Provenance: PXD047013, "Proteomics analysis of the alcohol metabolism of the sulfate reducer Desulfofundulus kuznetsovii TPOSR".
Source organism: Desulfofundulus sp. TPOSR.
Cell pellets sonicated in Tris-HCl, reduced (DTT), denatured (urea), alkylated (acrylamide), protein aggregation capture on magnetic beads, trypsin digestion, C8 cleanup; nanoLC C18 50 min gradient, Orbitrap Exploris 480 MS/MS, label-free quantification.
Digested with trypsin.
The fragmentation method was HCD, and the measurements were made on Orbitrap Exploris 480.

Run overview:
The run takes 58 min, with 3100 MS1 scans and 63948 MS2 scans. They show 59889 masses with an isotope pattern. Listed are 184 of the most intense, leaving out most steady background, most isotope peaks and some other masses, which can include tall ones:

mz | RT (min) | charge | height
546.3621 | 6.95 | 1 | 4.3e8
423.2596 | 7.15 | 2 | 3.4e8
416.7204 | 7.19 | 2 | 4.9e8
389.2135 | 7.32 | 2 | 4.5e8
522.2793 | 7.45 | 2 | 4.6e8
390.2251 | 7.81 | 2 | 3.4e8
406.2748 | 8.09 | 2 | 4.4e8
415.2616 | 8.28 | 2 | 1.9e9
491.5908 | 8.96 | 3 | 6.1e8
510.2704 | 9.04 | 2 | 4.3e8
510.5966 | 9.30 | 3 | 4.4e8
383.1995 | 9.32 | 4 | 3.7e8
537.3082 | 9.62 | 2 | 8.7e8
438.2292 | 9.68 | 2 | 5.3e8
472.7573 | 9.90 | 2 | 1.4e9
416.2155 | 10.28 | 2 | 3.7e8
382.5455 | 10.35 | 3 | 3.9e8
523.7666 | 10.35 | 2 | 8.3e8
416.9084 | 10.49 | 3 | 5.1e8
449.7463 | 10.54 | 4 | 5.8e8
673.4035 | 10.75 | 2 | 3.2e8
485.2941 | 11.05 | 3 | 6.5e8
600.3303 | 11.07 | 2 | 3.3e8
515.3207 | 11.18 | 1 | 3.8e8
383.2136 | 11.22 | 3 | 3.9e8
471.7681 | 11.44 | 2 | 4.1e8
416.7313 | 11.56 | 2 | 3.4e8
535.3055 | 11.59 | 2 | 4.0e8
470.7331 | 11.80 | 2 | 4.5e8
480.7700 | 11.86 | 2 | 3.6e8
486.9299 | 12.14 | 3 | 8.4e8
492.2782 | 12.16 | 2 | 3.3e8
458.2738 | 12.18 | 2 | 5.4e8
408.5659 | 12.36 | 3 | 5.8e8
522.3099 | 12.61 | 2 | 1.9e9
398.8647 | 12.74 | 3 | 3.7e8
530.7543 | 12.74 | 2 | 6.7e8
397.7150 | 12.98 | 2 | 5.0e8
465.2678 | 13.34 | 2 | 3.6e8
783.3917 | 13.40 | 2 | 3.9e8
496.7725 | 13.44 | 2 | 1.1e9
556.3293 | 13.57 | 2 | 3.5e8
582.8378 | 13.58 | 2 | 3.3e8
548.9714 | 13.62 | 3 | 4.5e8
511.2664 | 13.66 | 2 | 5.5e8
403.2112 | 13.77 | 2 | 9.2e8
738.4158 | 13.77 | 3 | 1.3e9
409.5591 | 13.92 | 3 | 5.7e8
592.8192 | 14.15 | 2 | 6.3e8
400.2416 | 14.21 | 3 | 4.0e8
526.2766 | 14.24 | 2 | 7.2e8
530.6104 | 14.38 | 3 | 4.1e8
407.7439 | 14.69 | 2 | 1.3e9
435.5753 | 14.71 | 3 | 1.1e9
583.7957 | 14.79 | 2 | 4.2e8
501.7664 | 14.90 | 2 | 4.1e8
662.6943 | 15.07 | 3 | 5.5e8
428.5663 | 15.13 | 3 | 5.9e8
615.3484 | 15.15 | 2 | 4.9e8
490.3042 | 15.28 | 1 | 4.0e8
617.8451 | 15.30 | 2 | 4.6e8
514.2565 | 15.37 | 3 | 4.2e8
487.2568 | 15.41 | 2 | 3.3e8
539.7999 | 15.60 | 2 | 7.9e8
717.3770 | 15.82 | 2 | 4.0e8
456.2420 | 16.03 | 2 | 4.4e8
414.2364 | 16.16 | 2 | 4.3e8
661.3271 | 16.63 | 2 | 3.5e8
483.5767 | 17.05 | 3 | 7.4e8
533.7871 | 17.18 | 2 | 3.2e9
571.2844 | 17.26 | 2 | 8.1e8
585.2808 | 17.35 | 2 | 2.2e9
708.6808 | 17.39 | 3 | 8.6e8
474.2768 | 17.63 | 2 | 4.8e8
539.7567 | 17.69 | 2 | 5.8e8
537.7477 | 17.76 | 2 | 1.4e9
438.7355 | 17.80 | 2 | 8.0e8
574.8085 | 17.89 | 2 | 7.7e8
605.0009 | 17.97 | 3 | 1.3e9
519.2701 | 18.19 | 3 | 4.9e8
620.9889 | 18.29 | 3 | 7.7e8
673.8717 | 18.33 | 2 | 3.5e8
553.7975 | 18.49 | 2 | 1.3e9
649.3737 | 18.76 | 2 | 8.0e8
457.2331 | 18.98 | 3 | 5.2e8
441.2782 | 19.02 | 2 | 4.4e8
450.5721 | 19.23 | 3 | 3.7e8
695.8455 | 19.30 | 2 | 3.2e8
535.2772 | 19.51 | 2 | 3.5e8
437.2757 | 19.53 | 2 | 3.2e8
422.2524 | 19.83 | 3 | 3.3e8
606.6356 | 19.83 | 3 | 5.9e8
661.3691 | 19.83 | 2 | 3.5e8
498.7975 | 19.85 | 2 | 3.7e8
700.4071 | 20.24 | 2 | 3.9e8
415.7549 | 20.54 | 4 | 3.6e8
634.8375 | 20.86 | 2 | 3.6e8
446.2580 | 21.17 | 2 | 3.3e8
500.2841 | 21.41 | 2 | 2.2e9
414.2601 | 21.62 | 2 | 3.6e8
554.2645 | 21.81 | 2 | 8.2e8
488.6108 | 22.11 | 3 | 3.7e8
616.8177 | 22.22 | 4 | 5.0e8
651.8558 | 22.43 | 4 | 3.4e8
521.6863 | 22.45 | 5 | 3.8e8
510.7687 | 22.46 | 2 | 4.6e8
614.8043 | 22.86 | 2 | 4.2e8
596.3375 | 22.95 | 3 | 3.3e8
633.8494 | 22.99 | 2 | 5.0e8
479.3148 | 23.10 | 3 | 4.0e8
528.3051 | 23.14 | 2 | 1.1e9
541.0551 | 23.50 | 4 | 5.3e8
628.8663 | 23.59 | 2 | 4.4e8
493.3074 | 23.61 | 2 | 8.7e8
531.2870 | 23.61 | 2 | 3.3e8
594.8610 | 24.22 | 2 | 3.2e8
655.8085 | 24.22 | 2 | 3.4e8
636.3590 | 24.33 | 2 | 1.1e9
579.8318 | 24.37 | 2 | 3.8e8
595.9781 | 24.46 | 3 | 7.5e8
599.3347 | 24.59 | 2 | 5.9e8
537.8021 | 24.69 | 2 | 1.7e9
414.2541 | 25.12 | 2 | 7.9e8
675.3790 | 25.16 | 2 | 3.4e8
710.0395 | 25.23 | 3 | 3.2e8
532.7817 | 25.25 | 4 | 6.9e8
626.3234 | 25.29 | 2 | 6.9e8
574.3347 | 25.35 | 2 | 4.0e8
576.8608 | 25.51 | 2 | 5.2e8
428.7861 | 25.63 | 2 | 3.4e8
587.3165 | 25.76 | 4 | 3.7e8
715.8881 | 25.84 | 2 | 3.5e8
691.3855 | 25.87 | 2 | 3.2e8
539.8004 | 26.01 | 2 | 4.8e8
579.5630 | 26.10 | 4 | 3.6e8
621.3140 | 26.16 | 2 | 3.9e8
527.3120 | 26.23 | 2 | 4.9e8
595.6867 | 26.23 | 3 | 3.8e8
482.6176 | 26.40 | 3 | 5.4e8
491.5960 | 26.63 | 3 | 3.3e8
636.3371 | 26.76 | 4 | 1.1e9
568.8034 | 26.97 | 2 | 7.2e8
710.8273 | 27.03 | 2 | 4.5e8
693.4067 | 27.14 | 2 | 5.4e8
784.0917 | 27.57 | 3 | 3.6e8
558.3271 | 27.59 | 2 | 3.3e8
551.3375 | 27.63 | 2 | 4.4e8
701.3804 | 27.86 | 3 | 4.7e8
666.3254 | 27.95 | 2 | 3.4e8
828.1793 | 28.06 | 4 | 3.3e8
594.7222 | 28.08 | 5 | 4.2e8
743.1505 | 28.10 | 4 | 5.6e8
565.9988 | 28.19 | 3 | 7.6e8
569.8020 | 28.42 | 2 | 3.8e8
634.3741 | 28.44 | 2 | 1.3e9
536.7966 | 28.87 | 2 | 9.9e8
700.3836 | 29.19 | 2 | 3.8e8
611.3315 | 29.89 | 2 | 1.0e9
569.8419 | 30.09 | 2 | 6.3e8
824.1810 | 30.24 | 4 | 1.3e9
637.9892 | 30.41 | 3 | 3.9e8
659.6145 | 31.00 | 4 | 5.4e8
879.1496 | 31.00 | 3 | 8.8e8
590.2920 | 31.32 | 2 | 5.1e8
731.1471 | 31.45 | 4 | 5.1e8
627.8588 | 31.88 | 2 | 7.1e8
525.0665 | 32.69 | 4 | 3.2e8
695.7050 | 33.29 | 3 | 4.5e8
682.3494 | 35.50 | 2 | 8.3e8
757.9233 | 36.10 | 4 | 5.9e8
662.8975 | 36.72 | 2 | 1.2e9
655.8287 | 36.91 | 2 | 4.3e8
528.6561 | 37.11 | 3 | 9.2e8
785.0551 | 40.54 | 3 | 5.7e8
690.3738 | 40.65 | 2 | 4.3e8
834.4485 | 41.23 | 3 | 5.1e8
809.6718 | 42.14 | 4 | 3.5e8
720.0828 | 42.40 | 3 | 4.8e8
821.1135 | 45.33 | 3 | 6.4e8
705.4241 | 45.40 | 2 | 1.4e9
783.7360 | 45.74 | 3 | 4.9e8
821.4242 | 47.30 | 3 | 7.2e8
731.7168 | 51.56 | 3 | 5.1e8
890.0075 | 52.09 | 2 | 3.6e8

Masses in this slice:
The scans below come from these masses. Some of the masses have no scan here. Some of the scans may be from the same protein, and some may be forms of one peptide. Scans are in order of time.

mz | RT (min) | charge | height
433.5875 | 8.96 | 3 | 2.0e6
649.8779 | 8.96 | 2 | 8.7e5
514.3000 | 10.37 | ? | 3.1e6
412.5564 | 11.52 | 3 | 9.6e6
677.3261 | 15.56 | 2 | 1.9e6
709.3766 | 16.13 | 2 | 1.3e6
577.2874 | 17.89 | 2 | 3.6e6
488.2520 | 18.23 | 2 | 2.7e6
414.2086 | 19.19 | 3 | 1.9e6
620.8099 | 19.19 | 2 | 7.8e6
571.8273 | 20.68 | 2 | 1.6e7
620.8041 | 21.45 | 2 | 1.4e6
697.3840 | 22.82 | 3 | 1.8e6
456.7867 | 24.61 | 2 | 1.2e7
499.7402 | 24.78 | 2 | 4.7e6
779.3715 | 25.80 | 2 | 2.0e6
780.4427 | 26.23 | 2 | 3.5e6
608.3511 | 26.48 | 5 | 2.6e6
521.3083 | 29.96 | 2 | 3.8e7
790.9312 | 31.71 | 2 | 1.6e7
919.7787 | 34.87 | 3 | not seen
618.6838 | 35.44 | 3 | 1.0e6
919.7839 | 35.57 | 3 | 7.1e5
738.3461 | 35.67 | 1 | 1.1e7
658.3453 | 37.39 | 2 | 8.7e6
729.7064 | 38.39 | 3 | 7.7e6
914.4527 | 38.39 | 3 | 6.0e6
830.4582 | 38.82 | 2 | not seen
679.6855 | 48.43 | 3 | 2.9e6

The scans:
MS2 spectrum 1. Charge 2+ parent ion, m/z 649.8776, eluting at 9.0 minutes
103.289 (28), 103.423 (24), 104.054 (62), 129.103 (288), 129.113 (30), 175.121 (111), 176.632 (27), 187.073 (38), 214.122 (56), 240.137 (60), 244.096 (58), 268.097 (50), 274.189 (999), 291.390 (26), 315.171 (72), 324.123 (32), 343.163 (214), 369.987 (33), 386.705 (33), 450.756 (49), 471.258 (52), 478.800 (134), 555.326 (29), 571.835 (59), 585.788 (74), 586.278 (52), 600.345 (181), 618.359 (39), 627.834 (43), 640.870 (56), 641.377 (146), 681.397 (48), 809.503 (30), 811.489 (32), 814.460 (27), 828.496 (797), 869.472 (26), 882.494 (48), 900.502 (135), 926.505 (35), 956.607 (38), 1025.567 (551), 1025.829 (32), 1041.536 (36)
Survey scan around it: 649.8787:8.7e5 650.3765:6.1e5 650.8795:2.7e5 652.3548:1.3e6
Best match: VGGEKPIKTDVR
P(correct): 0.99
Peak identities:
ion	m/z
y2	274.189
y7	828.496
b10	1025.567
a2	129.103
b4	343.163
y11++	600.345
y8++	478.800
y1	175.121
a4	315.171
y10++	571.835
internal GGE	244.096
b3	214.122
precursor-H2O++	640.870
b5	471.258
b7	681.397
y5	618.359
internal GE	187.073
y8	956.607
imm R	129.113
b8	809.503

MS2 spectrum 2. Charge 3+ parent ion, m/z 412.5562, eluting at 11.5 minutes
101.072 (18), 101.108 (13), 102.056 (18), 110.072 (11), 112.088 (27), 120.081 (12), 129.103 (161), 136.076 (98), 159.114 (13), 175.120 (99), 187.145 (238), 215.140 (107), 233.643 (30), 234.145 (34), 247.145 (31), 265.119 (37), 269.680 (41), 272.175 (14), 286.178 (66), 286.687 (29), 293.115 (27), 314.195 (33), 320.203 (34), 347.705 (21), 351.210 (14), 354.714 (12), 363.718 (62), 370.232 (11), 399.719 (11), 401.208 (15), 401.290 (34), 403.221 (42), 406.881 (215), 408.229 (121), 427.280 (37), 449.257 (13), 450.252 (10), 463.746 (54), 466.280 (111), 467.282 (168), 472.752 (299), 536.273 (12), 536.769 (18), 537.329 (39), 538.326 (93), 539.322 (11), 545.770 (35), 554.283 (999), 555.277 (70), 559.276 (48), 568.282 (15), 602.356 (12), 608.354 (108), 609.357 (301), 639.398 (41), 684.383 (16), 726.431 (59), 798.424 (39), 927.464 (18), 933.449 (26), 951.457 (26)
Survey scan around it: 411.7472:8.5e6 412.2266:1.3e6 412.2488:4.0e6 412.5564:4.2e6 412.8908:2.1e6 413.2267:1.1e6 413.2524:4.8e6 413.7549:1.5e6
Best match: unassigned

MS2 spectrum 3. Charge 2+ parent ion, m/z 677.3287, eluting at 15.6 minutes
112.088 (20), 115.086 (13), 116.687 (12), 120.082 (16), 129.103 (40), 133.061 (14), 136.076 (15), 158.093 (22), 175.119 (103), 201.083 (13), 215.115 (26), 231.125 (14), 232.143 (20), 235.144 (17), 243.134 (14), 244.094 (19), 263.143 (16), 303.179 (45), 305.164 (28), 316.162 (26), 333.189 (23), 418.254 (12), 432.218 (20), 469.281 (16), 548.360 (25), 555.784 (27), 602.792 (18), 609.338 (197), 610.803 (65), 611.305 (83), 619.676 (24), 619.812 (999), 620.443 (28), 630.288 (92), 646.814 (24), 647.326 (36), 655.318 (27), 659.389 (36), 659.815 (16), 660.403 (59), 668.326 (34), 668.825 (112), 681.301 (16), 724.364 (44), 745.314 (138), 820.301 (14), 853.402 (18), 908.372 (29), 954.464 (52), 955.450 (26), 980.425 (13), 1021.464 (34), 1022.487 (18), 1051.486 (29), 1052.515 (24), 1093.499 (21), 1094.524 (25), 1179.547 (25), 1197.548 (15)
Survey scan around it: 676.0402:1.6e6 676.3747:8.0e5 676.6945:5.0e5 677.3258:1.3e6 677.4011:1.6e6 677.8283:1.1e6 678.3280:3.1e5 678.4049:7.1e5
Best match: DQRTEDYITGR
P(correct): 0.99
Peak identities:
ion	m/z
y10++	619.812
y5	609.338
b6	745.314
y1	175.119
b5	630.288
y10-NH3++	611.305
y10-H2O++	610.803
y8	954.464
y6	724.364
b8	1021.464
precursor-H2O++	668.326
b7	908.372
y9++	555.784
y2-NH3	215.115
y3-NH3	316.162
y3	333.189
y1-NH3	158.093
imm R-NH3	112.088
y2	232.143
b2	244.094
y7	853.402
imm Y	136.076

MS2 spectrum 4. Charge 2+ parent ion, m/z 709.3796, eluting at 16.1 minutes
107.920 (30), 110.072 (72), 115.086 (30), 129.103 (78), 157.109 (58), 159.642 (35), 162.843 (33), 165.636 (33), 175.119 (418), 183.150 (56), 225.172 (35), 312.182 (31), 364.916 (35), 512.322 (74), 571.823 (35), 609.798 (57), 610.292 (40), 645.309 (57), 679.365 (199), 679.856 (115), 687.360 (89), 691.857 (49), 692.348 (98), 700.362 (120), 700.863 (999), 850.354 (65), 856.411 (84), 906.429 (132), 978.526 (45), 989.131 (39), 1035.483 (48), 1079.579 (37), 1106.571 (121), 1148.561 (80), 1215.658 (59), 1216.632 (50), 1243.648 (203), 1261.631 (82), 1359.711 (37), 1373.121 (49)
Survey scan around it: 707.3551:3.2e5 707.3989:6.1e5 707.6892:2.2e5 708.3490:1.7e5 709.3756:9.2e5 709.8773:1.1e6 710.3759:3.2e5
Best match: RLLEYTAMQHR
P(correct): 0.90
Peak identities:
ion	m/z
precursor-NH3++	700.863
y1	175.119
b10	1243.648
y7	906.429
b9	1106.571
precursor-H2O++	700.362
y10	1261.631
y9	1148.561
b4	512.322
imm H	110.072
y1-H2O	157.109
y8	1035.483
b8	978.526
y2	312.182

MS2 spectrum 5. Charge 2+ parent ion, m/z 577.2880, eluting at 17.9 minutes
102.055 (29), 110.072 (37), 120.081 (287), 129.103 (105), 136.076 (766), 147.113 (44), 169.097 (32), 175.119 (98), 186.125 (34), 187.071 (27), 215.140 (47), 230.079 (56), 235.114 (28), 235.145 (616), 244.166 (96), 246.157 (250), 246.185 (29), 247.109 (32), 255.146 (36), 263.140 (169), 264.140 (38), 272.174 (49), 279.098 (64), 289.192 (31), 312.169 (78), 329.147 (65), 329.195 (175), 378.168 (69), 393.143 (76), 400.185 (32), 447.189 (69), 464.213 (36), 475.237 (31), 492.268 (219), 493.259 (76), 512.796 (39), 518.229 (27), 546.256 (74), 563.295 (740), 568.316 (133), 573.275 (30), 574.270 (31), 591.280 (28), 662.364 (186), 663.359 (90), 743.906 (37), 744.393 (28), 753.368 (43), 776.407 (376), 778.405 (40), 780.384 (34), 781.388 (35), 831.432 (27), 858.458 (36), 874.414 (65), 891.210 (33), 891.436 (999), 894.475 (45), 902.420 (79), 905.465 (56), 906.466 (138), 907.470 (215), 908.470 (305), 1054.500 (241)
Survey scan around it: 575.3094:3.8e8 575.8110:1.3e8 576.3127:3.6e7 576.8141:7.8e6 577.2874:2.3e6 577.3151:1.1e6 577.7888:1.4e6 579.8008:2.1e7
Best match: VYDNVAYGPR
P(correct): 0.99
Peak identities:
ion	m/z
y8	891.436
imm Y	136.076
y5	563.295
a2	235.145
y7	776.407
y9	1054.500
y6	662.364
y3	329.195
b2	263.140
y1	175.119
y3-NH3	312.169
internal YDN	393.143
b3	378.168
internal DNV	329.147
y8-NH3	874.414
internal YD	279.098
internal DN	230.079
y2	272.174
y2-NH3	255.146
internal DNVA	400.185
y4-NH3	475.237
b5-H2O	573.275
b5	591.280

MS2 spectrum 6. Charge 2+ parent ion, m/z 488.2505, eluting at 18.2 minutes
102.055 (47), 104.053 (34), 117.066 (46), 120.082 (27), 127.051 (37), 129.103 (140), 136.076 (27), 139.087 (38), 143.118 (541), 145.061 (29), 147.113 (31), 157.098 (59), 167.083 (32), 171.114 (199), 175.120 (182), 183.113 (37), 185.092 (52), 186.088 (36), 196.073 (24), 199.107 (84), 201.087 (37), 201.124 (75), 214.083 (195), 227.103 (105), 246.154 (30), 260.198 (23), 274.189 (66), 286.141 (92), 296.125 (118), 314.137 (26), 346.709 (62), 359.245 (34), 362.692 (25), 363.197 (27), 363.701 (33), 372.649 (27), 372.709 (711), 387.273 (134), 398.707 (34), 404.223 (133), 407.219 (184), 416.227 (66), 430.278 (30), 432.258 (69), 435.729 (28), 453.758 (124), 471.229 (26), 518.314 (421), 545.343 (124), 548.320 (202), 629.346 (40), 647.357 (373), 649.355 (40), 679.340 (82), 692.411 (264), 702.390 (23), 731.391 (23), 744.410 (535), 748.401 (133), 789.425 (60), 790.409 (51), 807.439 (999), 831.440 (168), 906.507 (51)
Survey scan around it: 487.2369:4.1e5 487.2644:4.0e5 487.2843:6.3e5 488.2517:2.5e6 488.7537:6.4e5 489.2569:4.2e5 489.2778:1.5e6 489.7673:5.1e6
Best match: GSSPEMLVR
P(correct): 0.99
Peak identities:
ion	m/z
y6++	372.709
y6	744.410
y4	518.314
y5	647.357
b3-H2O	214.083
y7-H2O++	407.219
y1	175.120
y7	831.440
y3	387.273
internal SPE-H2O	296.125
internal PE	227.103
internal PE-CO	199.107
y2	274.189
y7++	416.227
internal SP-CO	157.098
internal SP	185.092
imm E	102.055
a2	117.066
y5-H2O	629.346
b2-H2O	127.051
imm M	104.053
y6-H2O++	363.701
internal SP-H2O	167.083
b2	145.061
internal PEML	471.229
internal SPE	314.137

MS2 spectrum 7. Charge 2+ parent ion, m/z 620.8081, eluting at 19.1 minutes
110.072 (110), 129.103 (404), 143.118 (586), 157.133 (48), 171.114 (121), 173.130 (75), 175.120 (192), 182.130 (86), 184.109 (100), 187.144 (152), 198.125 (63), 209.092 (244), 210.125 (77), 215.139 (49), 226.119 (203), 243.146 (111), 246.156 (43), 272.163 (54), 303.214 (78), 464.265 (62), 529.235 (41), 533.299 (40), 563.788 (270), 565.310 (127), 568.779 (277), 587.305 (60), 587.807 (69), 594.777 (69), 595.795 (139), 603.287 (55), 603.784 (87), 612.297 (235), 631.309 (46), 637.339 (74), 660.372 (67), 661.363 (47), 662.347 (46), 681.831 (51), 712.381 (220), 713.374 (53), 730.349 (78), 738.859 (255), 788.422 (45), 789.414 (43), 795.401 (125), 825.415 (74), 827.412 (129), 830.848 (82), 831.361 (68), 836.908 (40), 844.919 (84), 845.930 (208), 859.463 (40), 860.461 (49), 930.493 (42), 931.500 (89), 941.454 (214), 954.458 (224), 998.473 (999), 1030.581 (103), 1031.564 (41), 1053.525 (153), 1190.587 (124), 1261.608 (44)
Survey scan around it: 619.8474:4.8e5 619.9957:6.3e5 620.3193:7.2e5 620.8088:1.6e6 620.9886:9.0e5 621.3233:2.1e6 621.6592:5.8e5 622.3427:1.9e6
Best match: NKGNDFTAFAR
P(correct): 0.99
Peak identities:
ion	m/z
y9	998.473
y10++	563.788
precursor-NH3++	612.297
y6	712.381
y8	941.454
b2-NH3	226.119
y1	175.120
y7	827.412
y5	565.310
b2	243.146
b8-NH3	831.361
y4	464.265
y2	246.156
b5	529.235
Apparently also in the isolation window: GITINTAHVEYETEKR [z=3] - b2 171.114, b3 272.163, y2 303.214, y5 662.347, y6 825.415, y7 954.458, y8 1053.525, y9 1190.587

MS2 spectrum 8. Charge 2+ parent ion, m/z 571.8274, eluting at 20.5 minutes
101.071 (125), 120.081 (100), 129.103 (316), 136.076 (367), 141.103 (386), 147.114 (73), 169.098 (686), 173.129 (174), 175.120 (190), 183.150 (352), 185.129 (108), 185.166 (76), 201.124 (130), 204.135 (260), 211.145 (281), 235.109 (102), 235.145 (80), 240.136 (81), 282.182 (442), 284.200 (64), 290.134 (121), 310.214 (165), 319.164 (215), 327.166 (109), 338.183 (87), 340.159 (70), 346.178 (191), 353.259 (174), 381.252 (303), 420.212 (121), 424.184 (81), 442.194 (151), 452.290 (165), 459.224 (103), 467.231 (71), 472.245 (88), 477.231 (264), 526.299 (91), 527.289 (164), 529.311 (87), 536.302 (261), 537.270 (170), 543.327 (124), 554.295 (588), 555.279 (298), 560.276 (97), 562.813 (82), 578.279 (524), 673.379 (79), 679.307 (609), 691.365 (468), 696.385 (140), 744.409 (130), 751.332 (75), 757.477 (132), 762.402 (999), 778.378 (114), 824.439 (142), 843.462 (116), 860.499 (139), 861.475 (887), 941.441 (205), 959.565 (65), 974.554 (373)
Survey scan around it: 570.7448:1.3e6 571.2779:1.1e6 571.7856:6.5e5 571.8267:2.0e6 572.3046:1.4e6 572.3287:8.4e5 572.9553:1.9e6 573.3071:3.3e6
Best match: APIVAITGTN[+0.9840]GK
P(correct): 0.99
Peak identities:
ion	m/z
y8	762.402
y9	861.475
b2	169.098
y6	578.279
y7	691.365
b3	282.182
a2	141.103
y10	974.554
internal PI-CO	183.150
y1-H2O	129.103
b4	381.252
internal PI	211.145
y5	477.231
y11++	536.302
y2	204.135
y3	319.164
a4	353.259
internal PIV	310.214
b5	452.290
y4	420.212
y9-H2O	843.462
internal AI	185.129
y5-H2O	459.224
y6-H2O	560.276
precursor-H2O++	562.813
y1	147.114
internal IVA	284.200

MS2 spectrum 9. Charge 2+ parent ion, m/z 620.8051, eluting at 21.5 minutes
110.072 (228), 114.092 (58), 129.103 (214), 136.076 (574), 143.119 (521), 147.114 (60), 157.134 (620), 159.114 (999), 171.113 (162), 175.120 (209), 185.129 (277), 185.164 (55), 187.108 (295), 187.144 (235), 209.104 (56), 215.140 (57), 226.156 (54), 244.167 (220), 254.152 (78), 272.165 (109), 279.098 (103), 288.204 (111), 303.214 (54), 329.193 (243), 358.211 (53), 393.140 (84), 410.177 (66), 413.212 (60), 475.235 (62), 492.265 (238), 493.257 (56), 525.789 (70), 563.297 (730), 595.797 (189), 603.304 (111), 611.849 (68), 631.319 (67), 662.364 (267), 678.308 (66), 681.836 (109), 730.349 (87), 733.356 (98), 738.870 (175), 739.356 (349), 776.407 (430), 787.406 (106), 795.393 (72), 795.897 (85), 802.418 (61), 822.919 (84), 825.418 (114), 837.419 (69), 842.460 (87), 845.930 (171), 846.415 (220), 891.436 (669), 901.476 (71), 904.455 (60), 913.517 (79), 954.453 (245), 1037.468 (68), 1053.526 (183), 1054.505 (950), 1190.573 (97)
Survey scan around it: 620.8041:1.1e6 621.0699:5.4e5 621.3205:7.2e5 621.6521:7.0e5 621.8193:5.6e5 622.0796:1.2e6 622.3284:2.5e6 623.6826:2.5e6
Relative to scan 5, this peptide measures about 87.03 Da heavier. Recurring here: scan 5's y1, y3, y5, y6, y7, y8 and y9. Shifted by that mass: that scan's b5 to 678.308 (b6 here).
Best match: SVYDNVAYGPR
P(correct): 0.99
Peak identities:
ion	m/z
a2	159.114
y9	1054.505
y5	563.297
y8	891.436
imm Y	136.076
internal VA-CO	143.119
y7	776.407
b2	187.108
y6	662.364
y3	329.193
y4	492.265
y1	175.120
internal VA	171.113
internal YD	279.098
internal YDN	393.140
y9-NH3	1037.468
b6	678.308
y4-NH3	475.235

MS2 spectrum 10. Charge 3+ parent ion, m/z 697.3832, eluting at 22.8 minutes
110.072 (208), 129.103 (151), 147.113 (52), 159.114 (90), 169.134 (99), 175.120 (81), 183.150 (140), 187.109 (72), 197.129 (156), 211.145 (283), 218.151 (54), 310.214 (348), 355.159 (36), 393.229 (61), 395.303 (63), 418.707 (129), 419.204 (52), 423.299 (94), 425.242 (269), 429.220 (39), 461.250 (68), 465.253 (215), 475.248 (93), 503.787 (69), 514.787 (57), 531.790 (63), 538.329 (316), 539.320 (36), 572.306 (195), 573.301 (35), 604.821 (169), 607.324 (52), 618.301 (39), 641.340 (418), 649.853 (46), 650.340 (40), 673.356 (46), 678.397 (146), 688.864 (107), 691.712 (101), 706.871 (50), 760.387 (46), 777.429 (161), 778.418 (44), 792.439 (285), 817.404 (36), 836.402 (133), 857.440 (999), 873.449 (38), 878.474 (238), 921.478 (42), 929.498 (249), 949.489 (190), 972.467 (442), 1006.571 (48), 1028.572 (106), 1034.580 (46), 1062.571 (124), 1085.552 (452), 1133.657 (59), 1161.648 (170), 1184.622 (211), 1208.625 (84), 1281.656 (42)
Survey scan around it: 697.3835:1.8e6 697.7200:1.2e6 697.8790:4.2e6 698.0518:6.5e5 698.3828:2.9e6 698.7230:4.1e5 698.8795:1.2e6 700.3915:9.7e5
Best match: not identified

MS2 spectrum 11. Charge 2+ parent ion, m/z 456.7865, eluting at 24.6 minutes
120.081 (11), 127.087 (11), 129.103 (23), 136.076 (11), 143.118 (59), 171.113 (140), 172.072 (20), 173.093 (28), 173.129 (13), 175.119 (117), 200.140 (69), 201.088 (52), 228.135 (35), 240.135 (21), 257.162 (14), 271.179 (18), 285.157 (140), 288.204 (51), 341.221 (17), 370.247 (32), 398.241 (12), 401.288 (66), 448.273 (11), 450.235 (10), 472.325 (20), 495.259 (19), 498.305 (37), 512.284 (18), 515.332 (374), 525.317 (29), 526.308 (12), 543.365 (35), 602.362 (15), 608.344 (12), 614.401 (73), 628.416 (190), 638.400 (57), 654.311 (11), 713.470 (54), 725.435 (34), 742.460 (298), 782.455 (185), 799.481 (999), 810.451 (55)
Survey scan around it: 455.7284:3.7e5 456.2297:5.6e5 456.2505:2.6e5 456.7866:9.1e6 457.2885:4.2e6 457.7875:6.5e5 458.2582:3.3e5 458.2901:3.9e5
Best match: IGNINLIR
P(correct): 0.99
Peak identities:
ion	m/z
y7	799.481
y4	515.332
y6	742.460
y5	628.416
y7-NH3	782.455
b3	285.157
b2	171.113
y1	175.119
internal NI-CO	200.140
y3	401.288
a2	143.118
y2	288.204
y4-NH3	498.305
internal NI	228.135
y6-NH3	725.435
a4	370.247
internal GN	172.072
b5-NH3	495.259
b5	512.284
y2-NH3	271.179
internal INL	341.221
a3	257.162
b4	398.241
b6-NH3	608.344
precursor-NH3++	448.273

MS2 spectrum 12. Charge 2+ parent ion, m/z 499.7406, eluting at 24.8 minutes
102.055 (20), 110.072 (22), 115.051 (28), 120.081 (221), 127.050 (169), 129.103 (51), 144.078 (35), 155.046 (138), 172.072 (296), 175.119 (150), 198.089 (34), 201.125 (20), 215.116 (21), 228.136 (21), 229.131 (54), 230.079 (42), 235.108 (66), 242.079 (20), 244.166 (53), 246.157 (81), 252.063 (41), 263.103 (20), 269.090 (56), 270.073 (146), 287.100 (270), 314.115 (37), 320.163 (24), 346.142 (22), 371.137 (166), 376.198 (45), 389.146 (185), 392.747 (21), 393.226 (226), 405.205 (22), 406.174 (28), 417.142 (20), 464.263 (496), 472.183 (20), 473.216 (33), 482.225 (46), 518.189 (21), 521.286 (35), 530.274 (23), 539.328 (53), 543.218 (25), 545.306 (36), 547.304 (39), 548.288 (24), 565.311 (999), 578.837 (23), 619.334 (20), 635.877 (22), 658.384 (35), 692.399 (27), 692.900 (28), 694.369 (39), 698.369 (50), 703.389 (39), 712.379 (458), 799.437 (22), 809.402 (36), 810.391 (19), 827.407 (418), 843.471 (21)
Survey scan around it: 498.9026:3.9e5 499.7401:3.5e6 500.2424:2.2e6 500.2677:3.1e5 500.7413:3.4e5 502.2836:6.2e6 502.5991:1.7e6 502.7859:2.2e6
Compared with scan 7, the neutral mass is about 242.13 Da lighter. Shared peaks include scan 7's y1, y2, y4, y5, y6 and y7. Shifted by that mass: that scan's b5 to 287.100 (b3 here).
Best match: GNDFTAFAR
P(correct): 0.99
Peak identities:
ion	m/z
y5	565.311
y4	464.263
y6	712.379
y7	827.407
b2	172.072
b3	287.100
y3	393.226
imm F	120.081
y1	175.119
b3-NH3	270.073
b2-NH3	155.046
y2	246.157
internal DF-CO	235.108
b3-H2O	269.090
y2-NH3	229.131
y3-NH3	376.198
internal ND	230.079
y5-H2O	547.304
y6-H2O	694.369
y7-H2O	809.402
a2	144.078
y5-NH3	548.288
internal FTA	320.163
y7-H2O++	405.205
b5-NH3	518.189
internal DF	263.103
b4-NH3	417.142

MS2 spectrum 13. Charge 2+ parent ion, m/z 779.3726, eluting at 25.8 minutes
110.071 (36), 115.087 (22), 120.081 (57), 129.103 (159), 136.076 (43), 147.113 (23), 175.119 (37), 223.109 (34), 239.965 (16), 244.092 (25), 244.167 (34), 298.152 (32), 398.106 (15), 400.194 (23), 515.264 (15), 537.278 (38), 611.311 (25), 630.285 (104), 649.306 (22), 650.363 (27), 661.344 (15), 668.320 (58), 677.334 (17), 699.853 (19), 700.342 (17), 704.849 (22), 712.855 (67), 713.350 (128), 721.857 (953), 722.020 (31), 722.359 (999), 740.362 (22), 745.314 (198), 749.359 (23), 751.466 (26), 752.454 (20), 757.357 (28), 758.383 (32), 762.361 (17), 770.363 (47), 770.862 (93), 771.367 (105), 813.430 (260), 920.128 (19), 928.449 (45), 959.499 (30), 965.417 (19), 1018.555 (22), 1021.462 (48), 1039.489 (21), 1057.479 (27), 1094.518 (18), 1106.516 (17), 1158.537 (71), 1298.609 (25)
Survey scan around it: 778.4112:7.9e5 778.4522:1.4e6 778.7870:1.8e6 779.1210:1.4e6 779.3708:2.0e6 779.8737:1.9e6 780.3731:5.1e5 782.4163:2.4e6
Compared with scan 3, the neutral mass is about 204.09 Da heavier. The peaks in common include scan 3's b2, b5, b6 and b8. Moved by the same mass, divided by the ion's charge: that scan's y3 to 537.278 (y5 here), y5 to 813.430 (y7 here), y6 to 928.449 (y8 here), y8 to 1158.537 (y10 here), y10++ to 721.857 (y12++ here).
Best match: DQRTEDYITGRFG
P(correct): 0.99
Peak identities:
ion	m/z
y12++ isotope	722.359
y12++	721.857
y7	813.430
b6	745.314
y12-NH3++	713.350
precursor-NH3++ isotope	771.367
b5	630.285
precursor-NH3++	770.862
y10	1158.537
y12-H2O++	712.855
b11++	668.320
imm F	120.081
b8	1021.462
precursor-H2O++	770.363
y8	928.449
imm Y	136.076
y5	537.278
y2	223.109
y6	650.363
b2	244.092
b3	400.194
y11-NH3++	649.306
y9-H2O	1039.489

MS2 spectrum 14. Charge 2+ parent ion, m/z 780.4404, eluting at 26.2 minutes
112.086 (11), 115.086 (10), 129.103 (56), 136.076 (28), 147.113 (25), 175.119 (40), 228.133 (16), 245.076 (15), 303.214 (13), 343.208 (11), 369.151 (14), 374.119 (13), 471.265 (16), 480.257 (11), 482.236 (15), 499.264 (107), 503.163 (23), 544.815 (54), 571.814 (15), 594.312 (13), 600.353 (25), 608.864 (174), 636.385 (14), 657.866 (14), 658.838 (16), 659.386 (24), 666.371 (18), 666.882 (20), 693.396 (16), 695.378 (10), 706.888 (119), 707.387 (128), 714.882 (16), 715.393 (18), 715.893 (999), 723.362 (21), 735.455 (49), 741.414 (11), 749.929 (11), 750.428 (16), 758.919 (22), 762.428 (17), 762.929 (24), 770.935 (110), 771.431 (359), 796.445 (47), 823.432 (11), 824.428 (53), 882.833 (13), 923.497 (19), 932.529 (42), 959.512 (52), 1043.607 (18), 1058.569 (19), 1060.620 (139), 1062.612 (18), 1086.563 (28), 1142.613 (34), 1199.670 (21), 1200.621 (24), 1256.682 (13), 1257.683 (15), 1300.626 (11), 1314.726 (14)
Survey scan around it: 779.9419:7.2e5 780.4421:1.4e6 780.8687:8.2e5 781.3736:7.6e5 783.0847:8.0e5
Best match: no confident match

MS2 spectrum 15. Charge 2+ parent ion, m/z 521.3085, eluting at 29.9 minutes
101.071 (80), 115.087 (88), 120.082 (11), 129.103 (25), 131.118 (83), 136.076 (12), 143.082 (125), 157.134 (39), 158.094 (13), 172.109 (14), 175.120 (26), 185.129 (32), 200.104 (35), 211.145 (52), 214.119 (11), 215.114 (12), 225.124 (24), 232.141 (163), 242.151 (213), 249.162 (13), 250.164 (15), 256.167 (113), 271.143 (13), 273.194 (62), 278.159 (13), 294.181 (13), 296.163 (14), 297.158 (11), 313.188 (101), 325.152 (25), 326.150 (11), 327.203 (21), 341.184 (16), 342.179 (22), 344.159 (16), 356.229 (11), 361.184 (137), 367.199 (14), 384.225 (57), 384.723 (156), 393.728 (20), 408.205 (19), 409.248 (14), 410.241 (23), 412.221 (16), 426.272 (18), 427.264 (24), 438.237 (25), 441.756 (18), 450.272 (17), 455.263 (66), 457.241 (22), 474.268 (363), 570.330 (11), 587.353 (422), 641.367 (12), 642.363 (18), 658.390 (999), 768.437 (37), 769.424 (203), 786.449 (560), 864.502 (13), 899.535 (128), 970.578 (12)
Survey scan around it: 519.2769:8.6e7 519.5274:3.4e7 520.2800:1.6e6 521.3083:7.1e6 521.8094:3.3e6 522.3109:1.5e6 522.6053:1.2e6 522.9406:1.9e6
Best match: AALQAILEGR
P(correct): 0.99
Peak identities:
ion	m/z
y6	658.390
y7	786.449
y5	587.353
y4	474.268
internal LQ	242.151
y7-NH3	769.424
y2	232.141
y7-H2O++	384.723
y3	361.184
y8	899.535
b2	143.082
b3	256.167
internal ALQ	313.188
a2	115.087
imm Q	101.071
b5	455.263
b4	384.225
internal AL-CO	157.134
y7-H2O	768.437
internal QA	200.104
internal AL	185.129
y1	175.120
b5-NH3	438.237
a5	427.264
y4-NH3	457.241
y7++	393.728
y8-NH3++	441.756
internal LQAI	426.272
y8++	450.272
y3-NH3	344.159
internal QA-CO	172.109
b4-NH3	367.199
y5++	294.181
y1-NH3	158.094
y6-NH3	641.367
y2-NH3	215.114
y9	970.578
a4	356.229
y5-NH3	570.330

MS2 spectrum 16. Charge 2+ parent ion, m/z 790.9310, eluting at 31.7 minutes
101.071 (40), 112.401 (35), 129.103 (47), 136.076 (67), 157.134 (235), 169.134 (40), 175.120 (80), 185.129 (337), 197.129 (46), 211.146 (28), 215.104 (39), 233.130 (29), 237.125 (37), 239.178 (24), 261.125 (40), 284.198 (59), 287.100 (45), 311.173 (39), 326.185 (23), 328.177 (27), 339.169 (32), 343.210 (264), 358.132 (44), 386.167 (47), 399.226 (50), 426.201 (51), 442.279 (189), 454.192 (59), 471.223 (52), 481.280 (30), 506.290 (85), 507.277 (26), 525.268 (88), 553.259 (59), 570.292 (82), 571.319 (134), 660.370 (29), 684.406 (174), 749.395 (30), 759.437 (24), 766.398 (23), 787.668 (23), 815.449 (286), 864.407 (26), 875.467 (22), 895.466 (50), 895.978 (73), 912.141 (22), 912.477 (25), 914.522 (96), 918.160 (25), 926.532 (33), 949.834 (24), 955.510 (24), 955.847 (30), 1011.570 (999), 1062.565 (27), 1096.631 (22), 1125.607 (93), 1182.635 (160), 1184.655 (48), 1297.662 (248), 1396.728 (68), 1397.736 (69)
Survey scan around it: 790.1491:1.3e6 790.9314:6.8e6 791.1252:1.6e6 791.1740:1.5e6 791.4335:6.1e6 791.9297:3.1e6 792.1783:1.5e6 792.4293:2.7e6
Best match: ALVDGNPVMLEVPAR
P(correct): 0.99
Peak identities:
ion	m/z
y9	1011.570
b2	185.129
y7	815.449
y3	343.210
y12	1297.662
a2	157.134
y4	442.279
y6	684.406
y11	1182.635
y5	571.319
y8	914.522
y10	1125.607
y9++	506.290
b6	570.292
y1	175.120
y13 isotope	1397.736
y13	1396.728
b6-NH3	553.259
b3	284.198
b4	399.226
internal VDGN	386.167
internal PV	197.129
internal DGN	287.100
internal PV-CO	169.134
internal VD	215.104
internal NPV	311.173
y3-NH3	326.185

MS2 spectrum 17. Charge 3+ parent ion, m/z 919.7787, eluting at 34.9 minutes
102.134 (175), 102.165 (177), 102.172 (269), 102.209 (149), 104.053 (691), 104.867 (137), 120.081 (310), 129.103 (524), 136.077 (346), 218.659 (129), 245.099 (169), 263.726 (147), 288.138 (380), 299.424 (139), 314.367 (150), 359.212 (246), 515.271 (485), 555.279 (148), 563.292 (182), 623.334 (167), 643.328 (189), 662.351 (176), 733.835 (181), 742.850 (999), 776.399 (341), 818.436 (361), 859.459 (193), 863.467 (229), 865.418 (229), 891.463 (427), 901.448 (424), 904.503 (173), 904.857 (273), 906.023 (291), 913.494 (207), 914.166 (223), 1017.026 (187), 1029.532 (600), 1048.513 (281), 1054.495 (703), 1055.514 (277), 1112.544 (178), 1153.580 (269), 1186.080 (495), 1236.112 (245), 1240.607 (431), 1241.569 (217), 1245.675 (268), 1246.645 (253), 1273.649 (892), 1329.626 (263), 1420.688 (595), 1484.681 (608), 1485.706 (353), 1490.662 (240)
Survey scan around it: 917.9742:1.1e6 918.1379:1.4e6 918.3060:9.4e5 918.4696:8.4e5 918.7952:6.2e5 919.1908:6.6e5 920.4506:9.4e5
Compared with scan 9, this peptide measures about 1516.72 Da heavier. Shared peaks include scan 9's y5, y6, y7 and y9.
Best match: VGMVFQRPNPFPM[+15.9949]SVYDNVAYGPR
P(correct): 0.90
Peak identities:
ion	m/z
y13++	742.850
b11	1273.649
y9	1054.495
imm M	104.053
y13	1484.681
b9	1029.532
y13-CH4SO	1420.688
a2	129.103
y20++	1186.080
b9++	515.271
y11	1240.607
b3	288.138
b7	818.436
imm Y	136.077
y7	776.399
imm F	120.081
y18++	1048.513
y10	1153.580
y23++	1329.626
y5	563.292
y13-H2O++	733.835
y19++	1112.544
y6	662.351
b10-NH3++	555.279

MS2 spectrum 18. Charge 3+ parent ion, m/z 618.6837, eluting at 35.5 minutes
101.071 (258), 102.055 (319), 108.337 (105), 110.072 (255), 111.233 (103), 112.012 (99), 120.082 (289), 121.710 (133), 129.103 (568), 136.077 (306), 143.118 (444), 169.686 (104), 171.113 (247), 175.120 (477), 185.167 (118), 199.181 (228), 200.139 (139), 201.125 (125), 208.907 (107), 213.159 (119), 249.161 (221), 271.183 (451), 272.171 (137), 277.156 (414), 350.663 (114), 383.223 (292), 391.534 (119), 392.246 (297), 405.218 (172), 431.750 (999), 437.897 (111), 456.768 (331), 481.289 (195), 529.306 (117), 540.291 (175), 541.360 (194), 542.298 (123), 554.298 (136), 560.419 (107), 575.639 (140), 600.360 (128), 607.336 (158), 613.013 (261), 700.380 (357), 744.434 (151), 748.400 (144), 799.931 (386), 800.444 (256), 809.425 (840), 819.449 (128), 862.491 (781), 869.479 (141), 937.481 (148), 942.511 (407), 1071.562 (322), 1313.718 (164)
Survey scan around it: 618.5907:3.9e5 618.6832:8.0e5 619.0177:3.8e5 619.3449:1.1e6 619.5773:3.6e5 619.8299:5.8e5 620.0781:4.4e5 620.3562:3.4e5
Best match: VRAMEIIEELEPLRR
P(correct): 0.90
Peak identities:
ion	m/z
y1	175.120
y4++	271.183
b8	942.511
y13++	799.931
b6	700.380
y7++	456.768
b9	1071.562
imm E	102.055
y6++	392.246
precursor-NH3+++	613.013
y4	541.360
y14-NH3++	869.479

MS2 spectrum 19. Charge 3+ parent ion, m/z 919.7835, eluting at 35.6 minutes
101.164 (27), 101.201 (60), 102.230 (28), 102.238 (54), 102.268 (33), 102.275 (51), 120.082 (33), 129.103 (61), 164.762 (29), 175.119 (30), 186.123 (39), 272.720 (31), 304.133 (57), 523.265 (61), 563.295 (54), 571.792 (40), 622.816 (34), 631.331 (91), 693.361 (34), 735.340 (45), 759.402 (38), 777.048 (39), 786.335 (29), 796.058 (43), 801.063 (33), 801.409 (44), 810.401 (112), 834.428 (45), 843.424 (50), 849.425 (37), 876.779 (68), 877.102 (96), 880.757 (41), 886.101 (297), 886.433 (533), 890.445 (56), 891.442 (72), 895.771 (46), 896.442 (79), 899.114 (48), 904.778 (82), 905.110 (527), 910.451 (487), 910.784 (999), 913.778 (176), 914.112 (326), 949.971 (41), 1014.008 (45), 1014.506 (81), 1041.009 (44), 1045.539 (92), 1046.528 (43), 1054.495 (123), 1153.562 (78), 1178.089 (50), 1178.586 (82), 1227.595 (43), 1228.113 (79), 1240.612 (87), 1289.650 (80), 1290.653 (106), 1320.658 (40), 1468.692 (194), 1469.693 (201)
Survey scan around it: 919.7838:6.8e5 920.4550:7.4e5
The same precursor as scan 17. A modification may sit on another residue here, which would move the fragments between the two sites. Shared peaks include scan 17's y5, y9, y10 and y11.
Best match: VGM[+15.9949]VFQRPNPFPMSVYDNVAYGPR
P(correct): 0.99
Peak identities:
ion	m/z
precursor-NH3+++	914.112
y13 isotope	1469.693
y13	1468.692
precursor-H2O+++	913.778
y9	1054.495
b11 isotope	1290.653
b9	1045.539
y11	1240.612
y20++ isotope	1178.586
b11	1289.650
y10	1153.562
y8	891.442
b9++	523.265
a2	129.103
b3	304.133
y5	563.295
y20++	1178.089
b15-H2O++	843.424
b7	834.428
y21++	1227.595
b10++	571.792
imm F	120.082
y1	175.119

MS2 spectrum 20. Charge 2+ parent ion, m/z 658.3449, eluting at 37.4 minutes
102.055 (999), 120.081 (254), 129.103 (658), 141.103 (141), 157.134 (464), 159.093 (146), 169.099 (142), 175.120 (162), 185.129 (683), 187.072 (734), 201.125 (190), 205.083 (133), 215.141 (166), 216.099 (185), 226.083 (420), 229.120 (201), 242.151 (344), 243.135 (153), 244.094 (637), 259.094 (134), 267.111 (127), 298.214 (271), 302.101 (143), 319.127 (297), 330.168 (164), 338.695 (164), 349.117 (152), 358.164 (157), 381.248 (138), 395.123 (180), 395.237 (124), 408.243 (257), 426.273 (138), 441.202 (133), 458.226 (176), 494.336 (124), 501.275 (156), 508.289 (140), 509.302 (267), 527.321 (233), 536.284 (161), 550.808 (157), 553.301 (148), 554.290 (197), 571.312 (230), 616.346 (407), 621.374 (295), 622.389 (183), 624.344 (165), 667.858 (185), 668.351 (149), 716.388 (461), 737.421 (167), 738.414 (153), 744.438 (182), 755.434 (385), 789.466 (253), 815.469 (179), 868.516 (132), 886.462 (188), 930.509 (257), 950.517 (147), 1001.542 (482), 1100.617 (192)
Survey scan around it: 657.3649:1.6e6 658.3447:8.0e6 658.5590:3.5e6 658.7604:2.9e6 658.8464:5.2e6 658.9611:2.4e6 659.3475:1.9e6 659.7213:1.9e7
Best match: ALLQTLDLENEG
P(correct): 0.99
Peak identities:
ion	m/z
imm E	102.055
y2-H2O	187.072
b2	185.129
a2	157.134
b7	755.434
y3	319.127
b3	298.214
b5	527.321
b6-H2O	622.389
internal QTLD	458.226
b7-H2O	737.421
internal TLD	330.168
internal DLE	358.164
y3-NH3	302.101
b4	426.273
y2	205.083
b8	868.516
Apparently also in the isolation window: IKHEIPAVEELEKGPWPSFVADAKQEALR [z=5] - y1 175.120, b4 508.289, y5 616.346, b5 621.374, y6 744.438, b7 789.466, y8 930.509, y9 1001.542, y10 1100.617

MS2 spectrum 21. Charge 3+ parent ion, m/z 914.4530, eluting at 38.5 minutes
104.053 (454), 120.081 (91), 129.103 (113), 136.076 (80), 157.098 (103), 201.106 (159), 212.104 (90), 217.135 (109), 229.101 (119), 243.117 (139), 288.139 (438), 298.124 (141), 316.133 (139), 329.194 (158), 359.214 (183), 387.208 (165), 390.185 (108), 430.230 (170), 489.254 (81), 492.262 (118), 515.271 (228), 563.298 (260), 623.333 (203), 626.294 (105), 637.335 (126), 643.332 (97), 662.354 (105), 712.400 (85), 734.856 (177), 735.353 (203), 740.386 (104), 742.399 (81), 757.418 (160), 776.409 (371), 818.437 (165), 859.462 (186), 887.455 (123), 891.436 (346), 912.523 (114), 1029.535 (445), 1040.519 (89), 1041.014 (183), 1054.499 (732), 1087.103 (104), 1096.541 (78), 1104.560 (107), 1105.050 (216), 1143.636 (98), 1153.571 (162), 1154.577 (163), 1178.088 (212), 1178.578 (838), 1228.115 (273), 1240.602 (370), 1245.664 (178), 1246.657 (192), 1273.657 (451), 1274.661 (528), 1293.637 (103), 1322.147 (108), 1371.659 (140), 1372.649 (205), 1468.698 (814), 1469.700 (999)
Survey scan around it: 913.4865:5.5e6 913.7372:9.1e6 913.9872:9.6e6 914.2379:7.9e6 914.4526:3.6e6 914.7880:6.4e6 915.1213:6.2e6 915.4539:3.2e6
Against scan 17, the neutral mass is about 15.98 Da lighter. The peaks in common include scan 17's b9, b9++, b11, y5, y7, y9, y10 and y11. Shifted by that mass, divided by the ion's charge: scan 17's y13 to 1468.698, y13++ to 734.856, y18++ to 1040.519, y20++ to 1178.088.
Best match: VGMVFQRPNPFPMSVYDNVAYGPR
P(correct): 0.99
Peak identities:
ion	m/z
y13 isotope	1469.700
y13	1468.698
y9	1054.499
b11 isotope	1274.661
imm M	104.053
b11	1273.657
b9	1029.535
b3	288.139
y7	776.409
y11	1240.602
y8	891.436
y5	563.298
b9++	515.271
y20++	1178.088
y13++ isotope	735.353
a11 isotope	1246.657
y18++ isotope	1041.014
a4	359.214
a11	1245.664
y13++	734.856
b4	387.208
b7	818.437
y10 isotope	1154.577
y10	1153.571
internal PM-CO	201.106
y3	329.194
internal PMS-H2O	298.124
internal PMS	316.133
b11++	637.335
internal PM	229.101
y4	492.262
a2	129.103
b2	157.098
imm F	120.081
internal PN	212.104
y18++	1040.519
imm Y	136.076

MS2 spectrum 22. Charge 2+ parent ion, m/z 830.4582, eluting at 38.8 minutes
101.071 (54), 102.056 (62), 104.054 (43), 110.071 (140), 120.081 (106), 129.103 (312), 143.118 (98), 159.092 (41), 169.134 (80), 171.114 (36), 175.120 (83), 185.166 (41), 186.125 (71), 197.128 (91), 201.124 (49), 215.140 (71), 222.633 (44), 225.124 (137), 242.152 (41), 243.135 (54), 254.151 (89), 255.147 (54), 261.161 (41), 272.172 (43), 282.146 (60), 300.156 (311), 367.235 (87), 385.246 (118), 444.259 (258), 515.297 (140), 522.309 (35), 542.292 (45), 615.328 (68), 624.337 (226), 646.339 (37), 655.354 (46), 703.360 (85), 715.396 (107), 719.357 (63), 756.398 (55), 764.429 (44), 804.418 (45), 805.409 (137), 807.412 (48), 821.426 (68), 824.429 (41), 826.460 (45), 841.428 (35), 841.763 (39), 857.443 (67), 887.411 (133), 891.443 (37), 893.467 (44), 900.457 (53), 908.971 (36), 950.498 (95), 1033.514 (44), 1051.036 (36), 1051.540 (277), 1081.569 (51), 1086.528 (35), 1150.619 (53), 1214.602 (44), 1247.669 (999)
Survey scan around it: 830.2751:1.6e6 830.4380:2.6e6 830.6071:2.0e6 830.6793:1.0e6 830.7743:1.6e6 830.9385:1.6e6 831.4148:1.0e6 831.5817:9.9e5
Best match: ELGIPVTGELELAYR
P(correct): 0.99
Peak identities:
ion	m/z
y11	1247.669
b3	300.156
y9	1051.540
y11++	624.337
b2-H2O	225.124
internal LG-CO	143.118
y8	950.498
internal PV	197.128
internal GIPV	367.235
y1	175.120
internal PV-CO	169.134
a2	215.140
y11-H2O++	615.328
a1	102.056
b3-H2O	282.146
b2	243.135
y10	1150.619
internal VT	201.124
y7	893.467
y6	764.429
internal LG	171.114
y4	522.309

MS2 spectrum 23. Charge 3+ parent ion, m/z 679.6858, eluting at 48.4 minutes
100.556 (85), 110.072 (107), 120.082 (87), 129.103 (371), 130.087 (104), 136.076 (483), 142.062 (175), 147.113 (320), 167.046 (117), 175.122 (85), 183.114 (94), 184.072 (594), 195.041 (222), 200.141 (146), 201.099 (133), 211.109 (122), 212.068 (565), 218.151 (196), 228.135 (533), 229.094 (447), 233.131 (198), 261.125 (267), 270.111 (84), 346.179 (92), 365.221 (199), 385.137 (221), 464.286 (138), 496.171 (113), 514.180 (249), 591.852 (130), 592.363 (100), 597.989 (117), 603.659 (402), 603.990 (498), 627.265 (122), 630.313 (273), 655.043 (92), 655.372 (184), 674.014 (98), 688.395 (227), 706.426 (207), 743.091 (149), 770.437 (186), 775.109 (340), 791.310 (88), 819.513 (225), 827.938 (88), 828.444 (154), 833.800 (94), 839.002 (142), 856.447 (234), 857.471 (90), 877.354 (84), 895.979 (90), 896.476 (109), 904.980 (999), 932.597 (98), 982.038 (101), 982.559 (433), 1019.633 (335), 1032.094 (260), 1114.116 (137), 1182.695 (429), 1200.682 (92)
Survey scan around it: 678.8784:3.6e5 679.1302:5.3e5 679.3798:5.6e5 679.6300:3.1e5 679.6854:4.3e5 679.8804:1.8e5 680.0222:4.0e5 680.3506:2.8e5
Best match: unknown

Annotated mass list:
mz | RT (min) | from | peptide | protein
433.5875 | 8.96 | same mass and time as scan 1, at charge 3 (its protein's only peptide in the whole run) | VGGEKPIKTDVR | Stage 0 sporulation protein A homolog (A0A1M6EA75) (rests on one peptide)
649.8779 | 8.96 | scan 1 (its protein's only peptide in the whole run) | VGGEKPIKTDVR | Stage 0 sporulation protein A homolog (A0A1M6EA75) (rests on one peptide)
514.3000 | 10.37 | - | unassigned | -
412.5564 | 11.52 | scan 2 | unassigned | -
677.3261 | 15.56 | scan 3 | DQRTEDYITGR | Phosphate ABC transporter ATP-binding protein, PhoT family (A0A1M6CFW5)
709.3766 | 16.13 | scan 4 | RLLEYTAMQHR | Uncharacterized protein (A0A6N7IT51)
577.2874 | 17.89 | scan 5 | VYDNVAYGPR | Phosphate ABC transporter ATP-binding protein, PhoT family (A0A1M6CFW5)
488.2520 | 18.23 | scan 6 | GSSPEMLVR | Anthranilate synthase component 1 (A0A1M6HGA7)
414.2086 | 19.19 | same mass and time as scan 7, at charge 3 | NKGNDFTAFAR | murD
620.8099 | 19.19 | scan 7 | NKGNDFTAFAR | murD
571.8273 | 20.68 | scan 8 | APIVAITGTN[+0.9840]GK | murD
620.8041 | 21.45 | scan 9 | SVYDNVAYGPR | Phosphate ABC transporter ATP-binding protein, PhoT family (A0A1M6CFW5)
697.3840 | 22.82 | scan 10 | unassigned | -
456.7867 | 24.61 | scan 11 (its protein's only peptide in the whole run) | IGNINLIR | Pyruvoyl-dependent arginine decarboxylase AaxB (A0A6N7IQK9) (rests on one peptide)
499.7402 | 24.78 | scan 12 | GNDFTAFAR | murD
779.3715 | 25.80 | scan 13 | DQRTEDYITGRFG | Phosphate ABC transporter ATP-binding protein, PhoT family (A0A1M6CFW5)
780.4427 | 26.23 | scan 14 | unassigned | -
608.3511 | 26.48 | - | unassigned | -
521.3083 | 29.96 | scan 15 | AALQAILEGR | Copper amine oxidase-like N-terminal domain-containing protein (A0A6N7IWI9)
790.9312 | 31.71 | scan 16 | ALVDGNPVMLEVPAR | Copper amine oxidase-like N-terminal domain-containing protein (A0A6N7IWI9)
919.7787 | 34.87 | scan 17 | VGMVFQRPNPFPM[+15.9949]SVYDNVAYGPR | Phosphate ABC transporter ATP-binding protein, PhoT family (A0A1M6CFW5)
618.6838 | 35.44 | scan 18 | VRAMEIIEELEPLRR | Anthranilate synthase component 1 (A0A1M6HGA7)
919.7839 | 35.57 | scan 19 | VGM[+15.9949]VFQRPNPFPMSVYDNVAYGPR | Phosphate ABC transporter ATP-binding protein, PhoT family (A0A1M6CFW5)
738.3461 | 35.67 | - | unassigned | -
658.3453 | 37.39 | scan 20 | ALLQTLDLENEG | Anthranilate synthase component 1 (A0A1M6HGA7)
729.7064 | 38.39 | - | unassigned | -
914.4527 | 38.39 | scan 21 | VGMVFQRPNPFPMSVYDNVAYGPR | Phosphate ABC transporter ATP-binding protein, PhoT family (A0A1M6CFW5)
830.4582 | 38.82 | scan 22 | ELGIPVTGELELAYR | murD
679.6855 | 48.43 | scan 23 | unassigned | -

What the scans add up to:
- Scans 3, 5, 9, 13, 17, 19 and 21: 5 peptides of Phosphate ABC transporter ATP-binding protein, PhoT family (SAMN02745219_00662, A0A1M6CFW5, Desulfofundulus thermosubterraneus). These scans cover residues 89-112 and 241-253 of its 253 residues.
- Scans 6, 18 and 20: 3 peptides of Anthranilate synthase component 1 (SAMN02745219_02008, A0A1M6HGA7, Desulfofundulus thermosubterraneus). These scans cover residues 347-355, 466-480 and 539-550 of its 550 residues.
- Scans 7, 8, 12 and 22: 4 peptides of UDP-N-acetylmuramoylalanine--D-glutamate ligase (murD, A0A1M6CCH0, Desulfofundulus thermosubterraneus). These scans cover residues 90-104, 108-119 and 357-367 of its 459 residues.
- Scans 15 and 16: 2 peptides of Copper amine oxidase-like N-terminal domain-containing protein (GFC01_14915, A0A6N7IWI9, Desulfofundulus thermobenzoicus). These scans cover residues 106-115 and 274-288 of its 321 residues.